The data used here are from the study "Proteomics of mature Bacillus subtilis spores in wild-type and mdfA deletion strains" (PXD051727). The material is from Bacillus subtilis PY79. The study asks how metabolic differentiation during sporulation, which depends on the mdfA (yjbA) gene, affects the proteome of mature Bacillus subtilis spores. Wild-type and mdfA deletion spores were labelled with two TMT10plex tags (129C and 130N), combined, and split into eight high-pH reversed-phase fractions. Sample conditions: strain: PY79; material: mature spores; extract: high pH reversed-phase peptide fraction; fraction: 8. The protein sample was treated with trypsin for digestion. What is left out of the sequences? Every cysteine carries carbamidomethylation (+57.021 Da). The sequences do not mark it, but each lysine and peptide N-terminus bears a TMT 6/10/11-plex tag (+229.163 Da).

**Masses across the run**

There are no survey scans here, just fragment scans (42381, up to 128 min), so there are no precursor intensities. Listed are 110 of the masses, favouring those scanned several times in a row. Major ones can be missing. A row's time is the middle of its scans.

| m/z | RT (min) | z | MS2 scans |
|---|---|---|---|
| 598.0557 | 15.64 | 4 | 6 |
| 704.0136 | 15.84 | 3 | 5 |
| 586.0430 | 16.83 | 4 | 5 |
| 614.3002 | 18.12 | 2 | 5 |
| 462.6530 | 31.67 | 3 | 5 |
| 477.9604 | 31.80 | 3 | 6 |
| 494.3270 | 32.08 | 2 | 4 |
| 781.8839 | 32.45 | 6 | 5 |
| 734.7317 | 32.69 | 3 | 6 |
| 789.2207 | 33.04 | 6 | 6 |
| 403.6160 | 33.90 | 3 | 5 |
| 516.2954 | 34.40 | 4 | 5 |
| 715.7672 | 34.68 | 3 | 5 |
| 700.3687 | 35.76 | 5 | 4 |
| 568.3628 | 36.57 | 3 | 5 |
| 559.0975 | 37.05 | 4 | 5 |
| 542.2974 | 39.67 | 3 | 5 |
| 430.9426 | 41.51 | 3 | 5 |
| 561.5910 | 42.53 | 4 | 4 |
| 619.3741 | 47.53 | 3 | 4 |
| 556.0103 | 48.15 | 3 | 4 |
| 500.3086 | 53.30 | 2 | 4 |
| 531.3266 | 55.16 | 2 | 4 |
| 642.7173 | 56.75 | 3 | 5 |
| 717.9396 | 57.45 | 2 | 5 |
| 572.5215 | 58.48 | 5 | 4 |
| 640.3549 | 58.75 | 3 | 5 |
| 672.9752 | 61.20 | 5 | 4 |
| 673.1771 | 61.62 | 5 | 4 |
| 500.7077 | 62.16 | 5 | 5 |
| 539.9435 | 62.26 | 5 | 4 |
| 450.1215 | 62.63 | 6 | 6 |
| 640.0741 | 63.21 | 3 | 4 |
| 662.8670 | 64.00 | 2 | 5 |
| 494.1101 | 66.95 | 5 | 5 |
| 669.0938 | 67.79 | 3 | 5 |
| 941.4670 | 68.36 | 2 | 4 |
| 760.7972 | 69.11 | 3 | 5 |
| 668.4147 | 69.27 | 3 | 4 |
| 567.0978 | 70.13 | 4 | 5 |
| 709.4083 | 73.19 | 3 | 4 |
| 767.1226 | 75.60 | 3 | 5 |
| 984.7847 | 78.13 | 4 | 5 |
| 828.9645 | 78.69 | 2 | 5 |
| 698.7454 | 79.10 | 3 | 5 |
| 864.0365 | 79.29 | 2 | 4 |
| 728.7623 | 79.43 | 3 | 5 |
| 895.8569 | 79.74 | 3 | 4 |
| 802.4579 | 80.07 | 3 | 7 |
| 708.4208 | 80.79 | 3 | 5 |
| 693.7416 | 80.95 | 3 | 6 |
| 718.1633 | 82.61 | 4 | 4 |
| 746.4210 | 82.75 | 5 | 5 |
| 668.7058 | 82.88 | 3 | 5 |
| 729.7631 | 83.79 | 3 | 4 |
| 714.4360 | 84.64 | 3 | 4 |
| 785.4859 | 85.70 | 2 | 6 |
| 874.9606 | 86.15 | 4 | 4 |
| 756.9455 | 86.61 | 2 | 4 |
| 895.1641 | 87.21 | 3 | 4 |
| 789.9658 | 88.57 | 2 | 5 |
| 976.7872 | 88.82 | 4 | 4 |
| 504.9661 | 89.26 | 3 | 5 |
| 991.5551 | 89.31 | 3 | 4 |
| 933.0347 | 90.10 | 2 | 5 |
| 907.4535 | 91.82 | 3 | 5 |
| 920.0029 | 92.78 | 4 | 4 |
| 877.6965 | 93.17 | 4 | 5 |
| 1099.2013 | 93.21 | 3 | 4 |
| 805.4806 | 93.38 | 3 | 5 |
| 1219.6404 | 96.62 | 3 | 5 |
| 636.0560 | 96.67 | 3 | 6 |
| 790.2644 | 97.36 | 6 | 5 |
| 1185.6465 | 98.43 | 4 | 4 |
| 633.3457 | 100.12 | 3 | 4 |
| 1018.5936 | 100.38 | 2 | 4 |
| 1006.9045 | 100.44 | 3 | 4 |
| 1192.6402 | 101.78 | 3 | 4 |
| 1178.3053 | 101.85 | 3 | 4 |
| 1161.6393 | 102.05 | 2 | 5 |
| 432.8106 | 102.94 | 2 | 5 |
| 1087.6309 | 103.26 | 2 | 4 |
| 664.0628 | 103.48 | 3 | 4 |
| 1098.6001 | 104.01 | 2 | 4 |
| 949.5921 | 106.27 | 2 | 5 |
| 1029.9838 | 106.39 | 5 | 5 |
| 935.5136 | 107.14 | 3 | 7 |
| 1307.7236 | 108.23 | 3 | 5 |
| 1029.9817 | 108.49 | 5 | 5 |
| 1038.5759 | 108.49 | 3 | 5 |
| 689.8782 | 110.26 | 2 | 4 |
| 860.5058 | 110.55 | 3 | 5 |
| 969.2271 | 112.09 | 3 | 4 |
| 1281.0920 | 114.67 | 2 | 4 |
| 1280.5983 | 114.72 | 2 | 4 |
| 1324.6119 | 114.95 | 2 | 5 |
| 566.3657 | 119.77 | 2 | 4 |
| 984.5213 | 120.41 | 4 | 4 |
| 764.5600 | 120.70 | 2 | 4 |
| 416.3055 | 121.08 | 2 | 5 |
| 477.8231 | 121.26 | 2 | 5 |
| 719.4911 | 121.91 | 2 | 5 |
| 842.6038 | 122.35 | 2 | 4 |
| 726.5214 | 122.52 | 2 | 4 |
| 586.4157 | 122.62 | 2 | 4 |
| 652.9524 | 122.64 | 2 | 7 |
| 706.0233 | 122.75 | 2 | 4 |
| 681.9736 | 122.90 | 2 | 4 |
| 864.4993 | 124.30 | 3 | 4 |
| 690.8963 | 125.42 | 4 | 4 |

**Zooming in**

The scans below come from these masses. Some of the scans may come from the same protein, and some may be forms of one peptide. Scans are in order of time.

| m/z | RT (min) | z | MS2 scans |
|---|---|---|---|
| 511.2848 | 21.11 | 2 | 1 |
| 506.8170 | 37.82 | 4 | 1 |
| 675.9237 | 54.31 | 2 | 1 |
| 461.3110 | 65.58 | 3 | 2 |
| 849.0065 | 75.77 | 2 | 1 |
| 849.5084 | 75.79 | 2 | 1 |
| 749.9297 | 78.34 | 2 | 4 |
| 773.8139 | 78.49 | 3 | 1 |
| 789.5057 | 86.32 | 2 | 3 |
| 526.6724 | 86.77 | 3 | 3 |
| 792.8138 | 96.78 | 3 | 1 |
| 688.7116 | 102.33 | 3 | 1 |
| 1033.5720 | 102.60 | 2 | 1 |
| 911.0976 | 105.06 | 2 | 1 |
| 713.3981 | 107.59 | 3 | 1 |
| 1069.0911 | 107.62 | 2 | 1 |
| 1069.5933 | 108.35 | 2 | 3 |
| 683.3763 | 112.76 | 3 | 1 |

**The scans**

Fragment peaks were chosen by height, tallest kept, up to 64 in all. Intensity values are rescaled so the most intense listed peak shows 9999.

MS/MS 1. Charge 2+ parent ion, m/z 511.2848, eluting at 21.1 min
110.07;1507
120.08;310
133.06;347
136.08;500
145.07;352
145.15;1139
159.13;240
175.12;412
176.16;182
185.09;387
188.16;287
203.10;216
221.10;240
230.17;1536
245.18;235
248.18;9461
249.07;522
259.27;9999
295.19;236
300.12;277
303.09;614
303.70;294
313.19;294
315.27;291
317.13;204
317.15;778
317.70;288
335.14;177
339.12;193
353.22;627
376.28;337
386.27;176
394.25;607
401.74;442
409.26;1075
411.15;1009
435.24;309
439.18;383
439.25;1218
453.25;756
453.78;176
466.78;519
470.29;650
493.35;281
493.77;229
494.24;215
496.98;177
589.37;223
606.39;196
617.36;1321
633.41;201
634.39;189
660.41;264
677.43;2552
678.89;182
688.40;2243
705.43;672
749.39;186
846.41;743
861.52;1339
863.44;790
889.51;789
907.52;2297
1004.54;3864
Potential peptides:
1. RTFAPSN	90%
Protein: ATP synthase subunit alpha (atpA, P37808)
Matched peaks:
ion	m/z
y(1)	133.06
y(3)	317.15
b(1)	386.27
b(3)	634.39
b(4)	705.43
b(4)(2+)	353.22
b(5)(2+)	401.74
b(6)	889.51
y(3)-NH3	300.12
b(2)-NH3	470.29
b(3)-NH3	617.36
b(4)-NH3	688.40
a(3)	606.39
a(4)	677.43
a(6)	861.52
immonium F	120.08
tag ion	230.17

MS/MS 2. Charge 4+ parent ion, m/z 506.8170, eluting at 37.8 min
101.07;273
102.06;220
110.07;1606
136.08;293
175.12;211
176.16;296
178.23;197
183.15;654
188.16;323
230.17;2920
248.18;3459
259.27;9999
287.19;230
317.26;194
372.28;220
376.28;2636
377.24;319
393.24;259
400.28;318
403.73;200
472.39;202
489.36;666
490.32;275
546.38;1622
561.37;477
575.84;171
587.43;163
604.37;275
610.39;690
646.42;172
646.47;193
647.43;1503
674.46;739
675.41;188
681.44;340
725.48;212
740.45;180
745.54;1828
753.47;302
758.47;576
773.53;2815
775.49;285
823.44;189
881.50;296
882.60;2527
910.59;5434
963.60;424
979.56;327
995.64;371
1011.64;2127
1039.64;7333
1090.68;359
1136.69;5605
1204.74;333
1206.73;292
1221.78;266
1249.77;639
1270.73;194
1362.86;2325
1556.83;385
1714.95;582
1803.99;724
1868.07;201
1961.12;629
Potential peptides:
1. KSVHEPLQTGIK	99%
Protein: ATP synthase subunit alpha (atpA, P37808)
Matched peaks:
ion	m/z
y(1)	376.28
y(2)	489.36
y(3)	546.38
y(4)	647.43
y(5)	775.49
b(1)	587.43
b(2)	674.46
b(3)	773.53
b(4)	910.59
b(5)	1039.64
b(6)	1136.69
b(7)	1249.77
y(5)-NH3	758.47
a(2)	646.47
a(3)	745.54
a(4)	882.60
a(5)	1011.64
a(7)	1221.78
immonium Q	101.07
immonium E	102.06
immonium H	110.07
tag ion	230.17

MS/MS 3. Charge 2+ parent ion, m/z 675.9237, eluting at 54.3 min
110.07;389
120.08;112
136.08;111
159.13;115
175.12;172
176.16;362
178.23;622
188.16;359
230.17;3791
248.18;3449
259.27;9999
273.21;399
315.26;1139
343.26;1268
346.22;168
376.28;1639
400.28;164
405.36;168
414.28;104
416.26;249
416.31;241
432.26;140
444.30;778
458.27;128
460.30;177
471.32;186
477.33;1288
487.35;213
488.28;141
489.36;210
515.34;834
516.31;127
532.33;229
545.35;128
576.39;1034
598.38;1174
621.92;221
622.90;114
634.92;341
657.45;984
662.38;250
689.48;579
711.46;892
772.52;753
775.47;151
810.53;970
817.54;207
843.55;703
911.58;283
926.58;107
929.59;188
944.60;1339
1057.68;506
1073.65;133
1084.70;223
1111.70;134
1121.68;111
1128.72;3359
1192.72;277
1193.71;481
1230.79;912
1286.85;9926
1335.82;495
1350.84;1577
Potential peptides:
1. LTAM[Oxidation]IVTK	99%
Protein: UPF0750 membrane protein YitT (yitT, P39803)
Matched peaks:
ion	m/z
y(1)	376.28
y(2)	477.33
y(3)	576.39
y(4)	689.48
b(1)	343.26
b(2)	444.30
b(3)	515.34
b(4)	662.38
b(5)	775.47
y(2)-NH3	460.30
y(5)-CH4SO	772.52
y(6)-CH4SO	843.55
y(7)-CH4SO	944.60
b(4)-CH4SO	598.38
b(5)-CH4SO	711.46
b(6)-CH4SO	810.53
b(7)-CH4SO	911.58
a(1)	315.26
a(2)	416.31
a(3)	487.35
precursor	1350.84
tag ion	230.17

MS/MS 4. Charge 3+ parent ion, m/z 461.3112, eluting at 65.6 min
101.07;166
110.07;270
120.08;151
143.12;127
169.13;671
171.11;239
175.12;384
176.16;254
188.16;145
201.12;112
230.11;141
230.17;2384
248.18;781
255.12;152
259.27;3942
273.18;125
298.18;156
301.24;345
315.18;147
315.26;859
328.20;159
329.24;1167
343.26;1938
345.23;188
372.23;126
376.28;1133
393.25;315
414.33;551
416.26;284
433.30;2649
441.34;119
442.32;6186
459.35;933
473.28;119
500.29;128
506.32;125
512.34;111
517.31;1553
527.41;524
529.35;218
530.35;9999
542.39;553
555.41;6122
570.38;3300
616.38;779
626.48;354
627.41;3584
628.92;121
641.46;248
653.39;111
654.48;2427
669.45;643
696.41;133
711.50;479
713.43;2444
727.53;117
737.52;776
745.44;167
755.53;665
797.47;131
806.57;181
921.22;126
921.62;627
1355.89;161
Potential peptides:
1. IVLVTPPGK	99%
Protein: Histidinol dehydrogenase (hisD, O34651)
Matched peaks:
ion	m/z
y(1)	376.28
y(2)	433.30
y(3)	530.35
y(4)	627.41
b(1)	343.26
b(2)	442.32
b(3)	555.41
b(4)	654.48
b(5)	755.53
y(3)-H2O	512.34
b(5)-H2O	737.52
a(1)	315.26
a(2)	414.33
a(3)	527.41
a(4)	626.48
a(5)	727.53
VT internal	201.12
VTP internal	298.18
tag ion	230.17

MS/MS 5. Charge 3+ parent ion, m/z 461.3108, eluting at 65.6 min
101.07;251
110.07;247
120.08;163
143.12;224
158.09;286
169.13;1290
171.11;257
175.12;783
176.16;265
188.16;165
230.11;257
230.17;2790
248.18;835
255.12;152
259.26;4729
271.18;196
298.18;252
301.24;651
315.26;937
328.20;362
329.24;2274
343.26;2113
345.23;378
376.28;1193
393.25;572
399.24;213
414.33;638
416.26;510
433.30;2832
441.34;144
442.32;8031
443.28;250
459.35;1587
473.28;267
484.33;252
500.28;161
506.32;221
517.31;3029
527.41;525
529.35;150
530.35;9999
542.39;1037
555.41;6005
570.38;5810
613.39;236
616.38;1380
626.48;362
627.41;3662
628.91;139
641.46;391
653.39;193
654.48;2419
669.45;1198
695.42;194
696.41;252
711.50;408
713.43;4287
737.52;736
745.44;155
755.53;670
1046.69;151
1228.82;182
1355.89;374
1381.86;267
The same precursor as scan 4 and at about the same time. Shared peaks include that scan's b(2), b(3), b(4), b(5), y(1), y(2), y(3) and y(4).
Potential peptides:
1. IVLVTPPGK	99%
Protein: Histidinol dehydrogenase (hisD, O34651)
Matched peaks:
ion	m/z
y(1)	376.28
y(2)	433.30
y(3)	530.35
y(4)	627.41
b(1)	343.26
b(2)	442.32
b(3)	555.41
b(4)	654.48
b(5)	755.53
b(5)-H2O	737.52
a(1)	315.26
a(2)	414.33
a(3)	527.41
a(4)	626.48
VTP internal	298.18
tag ion	230.17

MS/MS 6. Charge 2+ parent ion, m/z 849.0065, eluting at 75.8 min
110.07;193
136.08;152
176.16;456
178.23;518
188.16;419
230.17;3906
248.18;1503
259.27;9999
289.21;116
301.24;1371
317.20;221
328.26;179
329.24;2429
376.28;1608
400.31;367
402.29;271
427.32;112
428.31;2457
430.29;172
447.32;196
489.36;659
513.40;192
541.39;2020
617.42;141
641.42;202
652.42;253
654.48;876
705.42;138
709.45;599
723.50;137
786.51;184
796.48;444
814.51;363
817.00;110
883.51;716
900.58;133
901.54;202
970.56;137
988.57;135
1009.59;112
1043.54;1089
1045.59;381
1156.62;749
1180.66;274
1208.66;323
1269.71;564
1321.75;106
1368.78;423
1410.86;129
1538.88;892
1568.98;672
Potential peptides:
1. VVLLCSSGYLK	99%
Protein: Uncharacterized hydrolase YugF (yugF, O05235)
Matched peaks:
ion	m/z
y(1)	376.28
y(2)	489.36
y(3)	652.42
y(4)	709.45
y(5)	796.48
y(6)	883.51
y(7)	1043.54
y(8)	1156.62
y(9)	1269.71
y(10)	1368.78
b(1)	329.24
b(2)	428.31
b(3)	541.39
b(4)	654.48
b(5)	814.51
b(6)	901.54
b(7)	988.57
b(8)	1045.59
b(9)	1208.66
b(10)	1321.75
b(7)-H2O	970.56
a(1)	301.24
a(2)	400.31
a(3)	513.40
a(5)	786.51
a(9)	1180.66
immonium Y	136.08
tag ion	230.17

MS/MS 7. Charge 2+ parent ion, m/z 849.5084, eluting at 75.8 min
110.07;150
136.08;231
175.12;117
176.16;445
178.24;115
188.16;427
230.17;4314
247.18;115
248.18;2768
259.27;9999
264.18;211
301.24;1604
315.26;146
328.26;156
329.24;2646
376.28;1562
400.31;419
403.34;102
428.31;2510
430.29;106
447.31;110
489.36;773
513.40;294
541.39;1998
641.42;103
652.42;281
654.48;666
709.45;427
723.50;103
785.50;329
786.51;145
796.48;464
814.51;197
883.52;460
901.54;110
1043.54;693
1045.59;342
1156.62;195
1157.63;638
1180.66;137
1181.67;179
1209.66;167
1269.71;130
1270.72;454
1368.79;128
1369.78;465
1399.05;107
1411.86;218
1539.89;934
Potential peptides:
1. VVLLCSSGYLK selected as M+1	99%
Protein: Uncharacterized hydrolase YugF (yugF, O05235)
Matched peaks:
ion	m/z
y(1)	376.28
y(2)	489.36
y(3)	652.42
y(4)	709.45
y(5)	796.48
y(6)	883.52
y(7)	1043.54
y(8)	1156.62
y(9)	1269.71
y(10)	1368.79
b(1)	329.24
b(2)	428.31
b(3)	541.39
b(4)	654.48
b(5)	814.51
b(6)	901.54
b(8)	1045.59
a(1)	301.24
a(2)	400.31
a(3)	513.40
a(5)	786.51
immonium Y	136.08
tag ion	230.17
y(8)+i	1157.63
y(9)+i	1270.72
y(10)+i	1369.78

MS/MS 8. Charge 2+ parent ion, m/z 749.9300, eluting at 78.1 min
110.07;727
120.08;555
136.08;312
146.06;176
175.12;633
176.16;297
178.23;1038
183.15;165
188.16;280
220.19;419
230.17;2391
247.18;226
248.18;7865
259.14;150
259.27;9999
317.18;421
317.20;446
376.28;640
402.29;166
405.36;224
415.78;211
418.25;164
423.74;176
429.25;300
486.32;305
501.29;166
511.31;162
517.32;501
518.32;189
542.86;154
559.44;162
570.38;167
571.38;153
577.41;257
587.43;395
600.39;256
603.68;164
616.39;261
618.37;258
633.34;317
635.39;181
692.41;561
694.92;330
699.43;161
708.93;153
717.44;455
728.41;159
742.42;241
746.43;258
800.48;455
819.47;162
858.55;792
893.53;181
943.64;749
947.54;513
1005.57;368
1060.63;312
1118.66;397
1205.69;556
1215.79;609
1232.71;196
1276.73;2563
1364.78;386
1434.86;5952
Potential peptides:
1. SLSVTM[Oxidation]FLVTR	90%
Protein: Phosphatidylglycerol lysyltransferase (mprF, C0H3X7)
Matched peaks:
ion	m/z
y(1)	175.12
y(5)	635.39
b(1)	317.20
b(3)	517.32
b(4)	616.39
b(5)	717.44
y(2)-NH3	259.14
y(7)-CH4SO	819.47
y(9)-CH4SO	1005.57
y(10)-CH4SO	1118.66
b(5)-H2O	699.43
b(6)-CH4SO	800.48
b(7)-CH4SO	947.54
b(8)-CH4SO	1060.63
b(9)-H2O	1205.69
a(2)	402.29
immonium F	120.08
tag ion	230.17

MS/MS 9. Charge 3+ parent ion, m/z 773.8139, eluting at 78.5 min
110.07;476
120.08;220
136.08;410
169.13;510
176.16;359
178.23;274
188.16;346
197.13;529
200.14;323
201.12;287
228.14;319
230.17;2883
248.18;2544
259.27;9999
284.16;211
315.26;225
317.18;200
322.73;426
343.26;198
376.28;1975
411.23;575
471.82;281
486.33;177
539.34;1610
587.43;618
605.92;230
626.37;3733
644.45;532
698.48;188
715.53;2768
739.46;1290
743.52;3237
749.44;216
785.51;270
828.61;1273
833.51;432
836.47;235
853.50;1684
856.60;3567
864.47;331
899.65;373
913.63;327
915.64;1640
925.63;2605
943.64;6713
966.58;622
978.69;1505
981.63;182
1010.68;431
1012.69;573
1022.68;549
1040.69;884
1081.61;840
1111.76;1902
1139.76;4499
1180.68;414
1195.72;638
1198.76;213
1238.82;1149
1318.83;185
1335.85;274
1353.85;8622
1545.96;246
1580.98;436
Potential peptides:
1. KGVLSPVVDINISYK	99%
Protein: Putative acyl-CoA thioesterase YneP (yneP, Q45061)
Matched peaks:
ion	m/z
y(1)	376.28
y(2)	539.34
y(3)	626.37
y(4)	739.46
y(5)	853.50
y(6)	966.58
y(7)	1081.61
y(8)	1180.68
b(1)	587.43
b(2)	644.45
b(2)(2+)	322.73
b(3)	743.52
b(4)	856.60
b(5)	943.64
b(6)	1040.69
b(7)	1139.76
b(8)	1238.82
b(9)	1353.85
b(11)	1580.98
y(5)-NH3	836.47
b(5)-H2O	925.63
b(6)-H2O	1022.68
b(9)-H2O	1335.85
a(3)	715.53
a(4)	828.61
a(5)	915.64
a(6)	1012.69
a(7)	1111.76
PV-CO internal	169.13
PV internal	197.13
IN-CO internal	200.14
LS internal	201.12
IN internal	228.14
SPV internal	284.16
PVVD internal	411.23
immonium Y	136.08
tag ion	230.17

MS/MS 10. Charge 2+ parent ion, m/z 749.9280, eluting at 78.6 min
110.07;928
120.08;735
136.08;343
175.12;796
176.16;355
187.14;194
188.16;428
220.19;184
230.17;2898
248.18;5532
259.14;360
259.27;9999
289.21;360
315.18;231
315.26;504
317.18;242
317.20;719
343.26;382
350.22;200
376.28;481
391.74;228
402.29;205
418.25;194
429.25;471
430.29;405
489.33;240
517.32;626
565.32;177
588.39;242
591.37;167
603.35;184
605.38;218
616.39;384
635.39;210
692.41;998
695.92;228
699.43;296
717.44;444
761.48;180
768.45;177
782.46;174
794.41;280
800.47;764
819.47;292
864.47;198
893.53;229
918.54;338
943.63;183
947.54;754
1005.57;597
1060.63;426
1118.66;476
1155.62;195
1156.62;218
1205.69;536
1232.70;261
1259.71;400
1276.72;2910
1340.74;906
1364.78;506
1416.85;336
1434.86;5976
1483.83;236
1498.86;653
The same precursor as scan 8 and at about the same time. The peaks in common include that scan's b(1), b(3), b(4), b(5), y(1) and y(5).
Potential peptides:
1. SLSVTM[Oxidation]FLVTR	90%
Protein: Phosphatidylglycerol lysyltransferase (mprF, C0H3X7)
Matched peaks:
ion	m/z
y(1)	175.12
y(5)	635.39
b(1)	317.20
b(2)	430.29
b(3)	517.32
b(4)	616.39
b(5)	717.44
b(6)	864.47
y(2)-NH3	259.14
y(7)-CH4SO	819.47
y(8)-CH4SO	918.54
y(9)-CH4SO	1005.57
y(10)-CH4SO	1118.66
b(5)-H2O	699.43
b(6)-CH4SO	800.47
b(7)-CH4SO	947.54
b(8)-CH4SO	1060.63
b(9)-H2O	1205.69
a(1)	289.21
a(2)	402.29
a(3)	489.33
a(4)	588.39
precursor	1498.86
immonium F	120.08
tag ion	230.17

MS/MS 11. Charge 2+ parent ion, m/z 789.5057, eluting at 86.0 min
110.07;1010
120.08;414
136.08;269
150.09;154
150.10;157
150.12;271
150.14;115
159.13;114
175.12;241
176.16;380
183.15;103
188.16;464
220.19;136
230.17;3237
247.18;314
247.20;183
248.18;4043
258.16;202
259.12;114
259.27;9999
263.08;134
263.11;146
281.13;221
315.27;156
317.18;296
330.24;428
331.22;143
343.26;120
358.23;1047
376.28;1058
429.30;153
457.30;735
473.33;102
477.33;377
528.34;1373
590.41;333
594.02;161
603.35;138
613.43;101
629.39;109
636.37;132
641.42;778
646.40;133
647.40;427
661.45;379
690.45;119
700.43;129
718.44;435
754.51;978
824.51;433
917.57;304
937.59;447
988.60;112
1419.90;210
Potential peptides:
1. QVAILYALTK	99%
Protein: ATP synthase subunit alpha (atpA, P37808)
Matched peaks:
ion	m/z
y(1)	376.28
y(2)	477.33
y(3)	590.41
y(4)	661.45
y(5)	824.51
y(6)	937.59
b(1)	358.23
b(2)	457.30
b(3)	528.34
b(4)	641.42
b(5)	754.51
b(6)	917.57
b(7)	988.60
a(1)	330.24
a(2)	429.30
immonium Y	136.08
tag ion	230.17

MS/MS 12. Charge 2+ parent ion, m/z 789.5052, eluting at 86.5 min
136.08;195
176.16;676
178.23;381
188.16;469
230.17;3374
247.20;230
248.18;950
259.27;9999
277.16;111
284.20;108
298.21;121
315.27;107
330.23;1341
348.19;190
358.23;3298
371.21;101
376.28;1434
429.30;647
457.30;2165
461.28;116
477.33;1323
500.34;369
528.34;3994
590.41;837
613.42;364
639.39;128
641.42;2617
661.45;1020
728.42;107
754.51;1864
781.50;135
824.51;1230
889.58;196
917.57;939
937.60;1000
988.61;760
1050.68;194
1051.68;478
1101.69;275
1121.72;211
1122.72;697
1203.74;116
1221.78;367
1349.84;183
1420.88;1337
The same precursor as scan 11. The peaks in common include that scan's b(6), b(7), y(1), y(2), y(3), y(4), y(5) and y(6).
Potential peptides:
1. QVAILYALTK	99%
Protein: ATP synthase subunit alpha (atpA, P37808)
Matched peaks:
ion	m/z
y(1)	376.28
y(2)	477.33
y(3)	590.41
y(4)	661.45
y(5)	824.51
y(6)	937.60
y(7)	1050.68
y(8)	1121.72
b(1)	358.23
b(2)	457.30
b(3)	528.34
b(4)	641.42
b(5)	754.51
b(6)	917.57
b(7)	988.61
b(8)	1101.69
a(1)	330.23
a(2)	429.30
a(3)	500.34
a(4)	613.42
a(6)	889.58
LY internal	277.16
VAI internal	284.20
AIL internal	298.21
LYA internal	348.19
AILY internal	461.28
immonium Y	136.08
tag ion	230.17

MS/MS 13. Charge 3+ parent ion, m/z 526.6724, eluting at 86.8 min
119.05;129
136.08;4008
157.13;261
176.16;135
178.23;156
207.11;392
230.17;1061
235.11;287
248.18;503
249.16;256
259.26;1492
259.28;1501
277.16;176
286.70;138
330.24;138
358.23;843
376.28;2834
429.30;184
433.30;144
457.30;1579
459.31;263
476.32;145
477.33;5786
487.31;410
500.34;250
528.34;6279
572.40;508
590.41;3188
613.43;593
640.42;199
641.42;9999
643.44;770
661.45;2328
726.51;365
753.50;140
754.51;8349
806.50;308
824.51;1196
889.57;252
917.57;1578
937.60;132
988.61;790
The same neutral mass as scan 12, at another charge and at about the same time. The peaks in common include that scan's b(6), b(7), y(1), y(2), y(3), y(4), y(5) and y(6).
Potential peptides:
1. QVAILYALTK	99%
Protein: ATP synthase subunit alpha (atpA, P37808)
Matched peaks:
ion	m/z
y(1)	376.28
y(2)	477.33
y(3)	590.41
y(4)	661.45
y(5)	824.51
y(6)	937.60
b(1)	358.23
b(2)	457.30
b(3)	528.34
b(4)	641.42
b(5)	754.51
b(6)	917.57
b(7)	988.61
y(2)-H2O	459.31
y(3)-H2O	572.40
y(3)-H2O(2+)	286.70
y(4)-H2O	643.44
y(5)-H2O	806.50
a(1)	330.24
a(2)	429.30
a(3)	500.34
a(4)	613.43
a(5)	726.51
a(6)	889.57
YA-CO internal	207.11
YA internal	235.11
LY-CO internal	249.16
LY internal	277.16
immonium Y	136.08
tag ion	230.17

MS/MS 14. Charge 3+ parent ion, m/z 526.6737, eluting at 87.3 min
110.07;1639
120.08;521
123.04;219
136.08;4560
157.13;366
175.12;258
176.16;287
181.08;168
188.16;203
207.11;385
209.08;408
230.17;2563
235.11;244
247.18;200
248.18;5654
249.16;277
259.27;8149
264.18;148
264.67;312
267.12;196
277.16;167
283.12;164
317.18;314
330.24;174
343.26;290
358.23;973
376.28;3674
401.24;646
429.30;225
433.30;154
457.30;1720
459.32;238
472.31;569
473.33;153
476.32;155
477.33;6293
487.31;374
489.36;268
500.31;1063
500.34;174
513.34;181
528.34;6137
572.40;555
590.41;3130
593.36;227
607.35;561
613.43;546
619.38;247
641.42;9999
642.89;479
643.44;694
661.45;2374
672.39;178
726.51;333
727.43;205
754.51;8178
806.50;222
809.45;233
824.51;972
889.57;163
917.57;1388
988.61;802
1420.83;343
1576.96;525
The same neutral mass as scan 11, at another charge. Shared peaks include that scan's b(5), b(6), b(7), y(1), y(2), y(3), y(4) and y(5).
Potential peptides:
1. QVAILYALTK	99%
Protein: ATP synthase subunit alpha (atpA, P37808)
Matched peaks:
ion	m/z
y(1)	376.28
y(2)	477.33
y(3)	590.41
y(4)	661.45
y(5)	824.51
b(1)	358.23
b(2)	457.30
b(3)	528.34
b(4)	641.42
b(5)	754.51
b(6)	917.57
b(7)	988.61
y(2)-H2O	459.32
y(3)-H2O	572.40
y(4)-H2O	643.44
y(5)-H2O	806.50
a(1)	330.24
a(2)	429.30
a(3)	500.34
a(4)	613.43
a(5)	726.51
a(6)	889.57
YA-CO internal	207.11
YA internal	235.11
LY-CO internal	249.16
LY internal	277.16
immonium Y	136.08
tag ion	230.17

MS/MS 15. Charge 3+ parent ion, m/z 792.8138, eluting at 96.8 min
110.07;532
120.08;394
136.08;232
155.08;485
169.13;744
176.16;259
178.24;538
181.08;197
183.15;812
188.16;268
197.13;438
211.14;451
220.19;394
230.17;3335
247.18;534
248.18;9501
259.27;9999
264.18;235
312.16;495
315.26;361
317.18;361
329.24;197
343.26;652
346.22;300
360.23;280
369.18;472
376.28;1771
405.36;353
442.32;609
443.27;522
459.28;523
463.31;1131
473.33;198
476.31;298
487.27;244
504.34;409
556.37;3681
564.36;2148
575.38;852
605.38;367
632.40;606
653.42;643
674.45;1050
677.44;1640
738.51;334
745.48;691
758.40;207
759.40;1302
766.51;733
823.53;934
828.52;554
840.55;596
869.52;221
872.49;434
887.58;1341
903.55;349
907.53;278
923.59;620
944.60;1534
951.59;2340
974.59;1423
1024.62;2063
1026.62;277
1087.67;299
Potential peptides:
1. IVNPLGQPVDGLGPILTSK	99%
Protein: ATP synthase subunit alpha (atpA, P37808)
Matched peaks:
ion	m/z
y(1)	376.28
y(2)	463.31
y(3)	564.36
y(4)	677.44
y(6)	887.58
y(7)	944.60
b(1)	343.26
b(2)	442.32
b(3)	556.37
b(4)	653.42
b(5)	766.51
b(6)	823.53
b(7)	951.59
a(1)	315.26
a(5)	738.51
a(7)	923.59
PVD internal	312.16
PVDG internal	369.18
tag ion	230.17

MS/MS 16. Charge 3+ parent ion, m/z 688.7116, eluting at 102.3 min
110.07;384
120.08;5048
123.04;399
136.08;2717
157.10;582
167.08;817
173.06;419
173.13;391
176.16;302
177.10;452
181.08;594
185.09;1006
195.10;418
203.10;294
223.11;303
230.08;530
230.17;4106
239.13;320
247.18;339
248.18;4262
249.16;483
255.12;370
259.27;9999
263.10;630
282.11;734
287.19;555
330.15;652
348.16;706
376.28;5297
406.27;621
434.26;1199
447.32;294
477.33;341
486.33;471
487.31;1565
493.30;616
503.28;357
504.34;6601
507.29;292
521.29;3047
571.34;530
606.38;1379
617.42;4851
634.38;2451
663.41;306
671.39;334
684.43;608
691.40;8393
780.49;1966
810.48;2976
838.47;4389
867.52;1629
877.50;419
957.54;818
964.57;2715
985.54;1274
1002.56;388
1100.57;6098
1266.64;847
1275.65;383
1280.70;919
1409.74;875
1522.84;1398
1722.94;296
Potential peptides:
1. GFSLGFFDPSYLQK	99%
Protein: Phosphatidylglycerol lysyltransferase (mprF, C0H3X7)
Matched peaks:
ion	m/z
y(1)	376.28
y(2)	504.34
y(3)	617.42
y(4)	780.49
y(5)	867.52
y(6)	964.57
b(1)	287.19
b(2)	434.26
b(3)	521.29
b(4)	634.38
b(5)	691.40
b(6)	838.47
b(7)	985.54
b(8)	1100.57
y(2)-H2O	486.33
y(2)-NH3	487.31
b(3)-H2O	503.28
b(10)-H2O	1266.64
a(2)	406.27
a(3)	493.30
a(4)	606.38
a(5)	663.41
a(6)	810.48
a(7)	957.54
PS-CO internal	157.10
PS-H2O internal	167.08
PS internal	185.09
FD internal	263.10
PSY-H2O internal	330.15
PSY internal	348.16
immonium F	120.08
immonium Y	136.08
tag ion	230.17

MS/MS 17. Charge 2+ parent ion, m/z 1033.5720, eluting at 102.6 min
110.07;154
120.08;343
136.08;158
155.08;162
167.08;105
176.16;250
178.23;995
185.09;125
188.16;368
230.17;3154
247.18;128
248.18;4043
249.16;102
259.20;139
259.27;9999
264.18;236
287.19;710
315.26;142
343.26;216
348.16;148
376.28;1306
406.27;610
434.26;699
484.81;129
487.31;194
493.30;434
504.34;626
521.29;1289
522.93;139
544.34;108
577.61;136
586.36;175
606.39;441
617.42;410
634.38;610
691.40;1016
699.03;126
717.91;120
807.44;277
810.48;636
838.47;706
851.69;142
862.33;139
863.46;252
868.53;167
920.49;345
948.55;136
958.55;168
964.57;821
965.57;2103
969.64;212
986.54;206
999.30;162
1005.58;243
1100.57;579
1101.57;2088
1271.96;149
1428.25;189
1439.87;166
Potential peptides:
1. GFSLGFFDPSYLQK selected as M+2	99%
Protein: Phosphatidylglycerol lysyltransferase (mprF, C0H3X7)
Matched peaks:
ion	m/z
y(1)	376.28
y(2)	504.34
y(3)	617.42
y(6)	964.57
b(1)	287.19
b(2)	434.26
b(3)	521.29
b(4)	634.38
b(5)	691.40
b(6)	838.47
b(8)	1100.57
y(2)-NH3	487.31
a(1)	259.20
a(2)	406.27
a(3)	493.30
a(4)	606.39
a(6)	810.48
PSY internal	348.16
immonium F	120.08
immonium Y	136.08
tag ion	230.17
y(6)+i	965.57
b(8)+i	1101.57

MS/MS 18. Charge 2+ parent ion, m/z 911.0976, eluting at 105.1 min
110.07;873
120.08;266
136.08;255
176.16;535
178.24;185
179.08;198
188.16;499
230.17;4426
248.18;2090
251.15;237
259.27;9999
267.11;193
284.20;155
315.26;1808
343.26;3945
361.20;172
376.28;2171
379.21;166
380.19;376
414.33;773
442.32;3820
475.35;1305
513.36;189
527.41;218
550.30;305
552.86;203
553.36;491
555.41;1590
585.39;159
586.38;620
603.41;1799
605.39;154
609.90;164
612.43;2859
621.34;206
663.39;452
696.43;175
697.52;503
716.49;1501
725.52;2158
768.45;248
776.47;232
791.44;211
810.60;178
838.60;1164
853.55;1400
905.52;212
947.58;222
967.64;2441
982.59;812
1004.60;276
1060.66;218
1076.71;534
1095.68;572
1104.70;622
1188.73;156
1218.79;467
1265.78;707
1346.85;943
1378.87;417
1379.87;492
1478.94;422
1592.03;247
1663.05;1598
Potential peptides:
1. LVIGILEHLQVK selected as M+1	99%
Protein: Uncharacterized hydrolase YugF (yugF, O05235)
Matched peaks:
ion	m/z
y(1)	376.28
y(2)	475.35
y(3)	603.41
y(4)	716.49
y(5)	853.55
y(6)	982.59
y(7)	1095.68
y(9)	1265.78
y(10)	1378.87
b(1)	343.26
b(2)	442.32
b(3)	555.41
b(4)	612.43
b(5)	725.52
b(6)	838.60
b(7)	967.64
b(8)	1104.70
b(8)(2+)	552.86
y(3)-H2O	585.39
y(3)-NH3	586.38
a(1)	315.26
a(2)	414.33
a(3)	527.41
a(5)	697.52
a(6)	810.60
a(8)	1076.71
HL internal	251.15
EH internal	267.11
IGI internal	284.20
HLQ internal	379.21
LEH internal	380.19
immonium H	110.07
tag ion	230.17
b(8)(2+)+i	553.36
y(10)+i	1379.87

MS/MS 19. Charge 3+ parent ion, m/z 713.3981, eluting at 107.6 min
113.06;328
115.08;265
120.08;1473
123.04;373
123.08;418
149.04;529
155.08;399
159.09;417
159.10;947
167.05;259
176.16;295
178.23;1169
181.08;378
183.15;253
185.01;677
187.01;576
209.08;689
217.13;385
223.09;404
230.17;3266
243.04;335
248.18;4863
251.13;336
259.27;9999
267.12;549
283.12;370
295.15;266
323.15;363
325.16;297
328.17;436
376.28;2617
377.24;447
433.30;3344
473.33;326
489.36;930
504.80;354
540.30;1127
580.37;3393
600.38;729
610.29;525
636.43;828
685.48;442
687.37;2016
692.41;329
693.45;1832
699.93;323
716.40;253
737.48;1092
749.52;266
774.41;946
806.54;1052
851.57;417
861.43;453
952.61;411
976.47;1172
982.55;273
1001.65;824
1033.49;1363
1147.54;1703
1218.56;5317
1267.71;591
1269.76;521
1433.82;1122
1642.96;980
Potential peptides:
1. FYFSSDGNALLLFGK selected as M+1	99%
Protein: Phosphatidylglycerol lysyltransferase (mprF, C0H3X7)
Matched peaks:
ion	m/z
y(1)	376.28
y(2)	433.30
y(3)	580.37
y(4)	693.45
y(5)	806.54
b(1)	377.24
b(2)	540.30
b(3)	687.37
b(4)	774.41
b(5)	861.43
b(6)	976.47
b(7)	1033.49
b(8)	1147.54
b(9)	1218.56
immonium F	120.08
tag ion	230.17

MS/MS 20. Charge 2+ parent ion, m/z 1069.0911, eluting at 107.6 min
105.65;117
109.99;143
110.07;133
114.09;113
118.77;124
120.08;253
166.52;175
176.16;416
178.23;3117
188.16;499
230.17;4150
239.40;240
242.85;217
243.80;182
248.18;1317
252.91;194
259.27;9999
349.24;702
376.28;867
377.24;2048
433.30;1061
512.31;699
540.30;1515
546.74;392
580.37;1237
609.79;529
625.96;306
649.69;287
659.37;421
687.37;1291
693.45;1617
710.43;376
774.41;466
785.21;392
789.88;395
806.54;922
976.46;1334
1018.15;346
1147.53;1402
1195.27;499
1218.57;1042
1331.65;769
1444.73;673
Potential peptides:
1. FYFSSDGNALLLFGK	99%
Protein: Phosphatidylglycerol lysyltransferase (mprF, C0H3X7)
Matched peaks:
ion	m/z
y(1)	376.28
y(2)	433.30
y(3)	580.37
y(4)	693.45
y(5)	806.54
b(1)	377.24
b(2)	540.30
b(3)	687.37
b(4)	774.41
b(6)	976.46
b(8)	1147.53
b(9)	1218.57
b(10)	1331.65
b(11)	1444.73
a(1)	349.24
a(2)	512.31
a(3)	659.37
immonium F	120.08
tag ion	230.17

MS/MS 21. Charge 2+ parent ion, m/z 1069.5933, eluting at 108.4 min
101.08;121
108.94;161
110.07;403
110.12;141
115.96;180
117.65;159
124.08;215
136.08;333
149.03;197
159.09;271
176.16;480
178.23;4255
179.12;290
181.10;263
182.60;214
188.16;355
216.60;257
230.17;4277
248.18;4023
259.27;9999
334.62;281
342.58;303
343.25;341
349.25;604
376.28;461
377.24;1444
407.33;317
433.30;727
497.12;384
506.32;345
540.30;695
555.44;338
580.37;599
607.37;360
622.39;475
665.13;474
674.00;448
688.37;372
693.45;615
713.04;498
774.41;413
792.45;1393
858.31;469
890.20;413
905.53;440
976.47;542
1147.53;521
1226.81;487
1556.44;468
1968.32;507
Potential peptides:
1. FYFSSDGNALLLFGK selected as M+1	99%
Protein: Phosphatidylglycerol lysyltransferase (mprF, C0H3X7)
Matched peaks:
ion	m/z
y(1)	376.28
y(2)	433.30
y(3)	580.37
y(4)	693.45
b(1)	377.24
b(2)	540.30
b(4)	774.41
b(6)	976.47
b(8)	1147.53
a(1)	349.25
immonium Y	136.08
tag ion	230.17

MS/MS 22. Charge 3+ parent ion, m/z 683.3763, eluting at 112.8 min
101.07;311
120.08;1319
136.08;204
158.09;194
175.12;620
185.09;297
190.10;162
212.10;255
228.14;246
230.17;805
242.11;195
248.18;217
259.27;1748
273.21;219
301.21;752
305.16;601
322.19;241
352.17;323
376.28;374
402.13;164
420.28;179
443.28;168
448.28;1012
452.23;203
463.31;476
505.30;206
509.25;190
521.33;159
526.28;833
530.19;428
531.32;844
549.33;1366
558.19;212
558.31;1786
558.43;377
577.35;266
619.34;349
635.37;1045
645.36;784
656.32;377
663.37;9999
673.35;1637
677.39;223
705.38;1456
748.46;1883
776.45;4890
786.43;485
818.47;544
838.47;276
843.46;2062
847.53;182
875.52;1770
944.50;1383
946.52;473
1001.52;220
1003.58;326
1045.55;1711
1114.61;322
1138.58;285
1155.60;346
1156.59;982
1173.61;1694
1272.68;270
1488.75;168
Potential peptides:
1. AFTNIVQTTGIFGFFR	99%
Protein: UPF0750 membrane protein YitT (yitT, P39803)
Matched peaks:
ion	m/z
y(1)	175.12
y(2)	322.19
y(4)	526.28
y(5)	673.35
y(6)	786.43
y(7)	843.46
y(8)	944.50
y(9)	1045.55
y(10)	1173.61
y(11)	1272.68
b(1)	301.21
b(2)	448.28
b(3)	549.33
b(4)	663.37
b(5)	776.45
b(6)	875.52
b(7)	1003.58
y(1)-NH3	158.09
y(2)-NH3	305.16
y(3)-NH3	452.23
y(4)-NH3	509.25
y(5)-NH3	656.32
y(10)-H2O	1155.60
y(10)-NH3	1156.59
b(3)-H2O	531.32
b(4)-H2O	645.36
a(1)	273.21
a(2)	420.28
a(3)	521.33
a(4)	635.37
a(5)	748.46
a(6)	847.53
NI internal	228.14
FGF internal	352.17
immonium Q	101.07
immonium F	120.08
tag ion	230.17

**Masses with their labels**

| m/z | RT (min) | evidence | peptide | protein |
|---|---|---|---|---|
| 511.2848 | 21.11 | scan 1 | RTFAPSN | atpA |
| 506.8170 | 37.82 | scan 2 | KSVHEPLQTGIK | atpA |
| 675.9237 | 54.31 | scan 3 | LTAM[Oxidation]IVTK | yitT |
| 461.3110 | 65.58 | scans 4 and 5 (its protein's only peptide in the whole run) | IVLVTPPGK | hisD (rests on one peptide) |
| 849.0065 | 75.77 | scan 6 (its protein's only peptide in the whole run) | VVLLCSSGYLK | yugF (rests on one peptide) |
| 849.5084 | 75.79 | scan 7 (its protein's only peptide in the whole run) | VVLLCSSGYLK selected as M+1 | yugF (rests on one peptide) |
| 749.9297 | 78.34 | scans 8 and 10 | SLSVTM[Oxidation]FLVTR | mprF |
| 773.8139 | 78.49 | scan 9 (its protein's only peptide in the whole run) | KGVLSPVVDINISYK | yneP (rests on one peptide) |
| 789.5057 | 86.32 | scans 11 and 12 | QVAILYALTK | atpA |
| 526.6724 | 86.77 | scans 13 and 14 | QVAILYALTK | atpA |
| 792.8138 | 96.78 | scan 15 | IVNPLGQPVDGLGPILTSK | atpA |
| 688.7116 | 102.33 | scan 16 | GFSLGFFDPSYLQK | mprF |
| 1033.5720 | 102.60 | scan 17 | GFSLGFFDPSYLQK selected as M+2 | mprF |
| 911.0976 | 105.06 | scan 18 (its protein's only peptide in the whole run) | LVIGILEHLQVK selected as M+1 | yugF (rests on one peptide) |
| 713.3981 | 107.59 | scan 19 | FYFSSDGNALLLFGK selected as M+1 | mprF |
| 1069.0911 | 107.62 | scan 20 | FYFSSDGNALLLFGK | mprF |
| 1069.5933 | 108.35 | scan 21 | FYFSSDGNALLLFGK selected as M+1 | mprF |
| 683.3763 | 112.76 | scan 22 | AFTNIVQTTGIFGFFR | yitT |

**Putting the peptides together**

- Scans 1, 2, 11, 12, 13, 14 and 15: 4 peptides of ATP synthase subunit alpha (atpA, P37808). These scans cover residues 107-125, 140-151, 433-442 and 496-502 of its 502 residues.
- Scans 3 and 22: 2 peptides of UPF0750 membrane protein YitT (yitT, P39803). These scans cover residues 199-206 and 263-278 of its 280 residues.
- Scans 6, 7 and 18: 2 peptides of Uncharacterized hydrolase YugF (yugF, O05235). These scans cover residues 83-94 and 122-132 of its 273 residues.
- Scans 8, 10, 16, 17, 19, 20 and 21: 3 peptides of Phosphatidylglycerol lysyltransferase (mprF, C0H3X7). These scans cover residues 560-574, 698-711 and 836-846 of its 856 residues.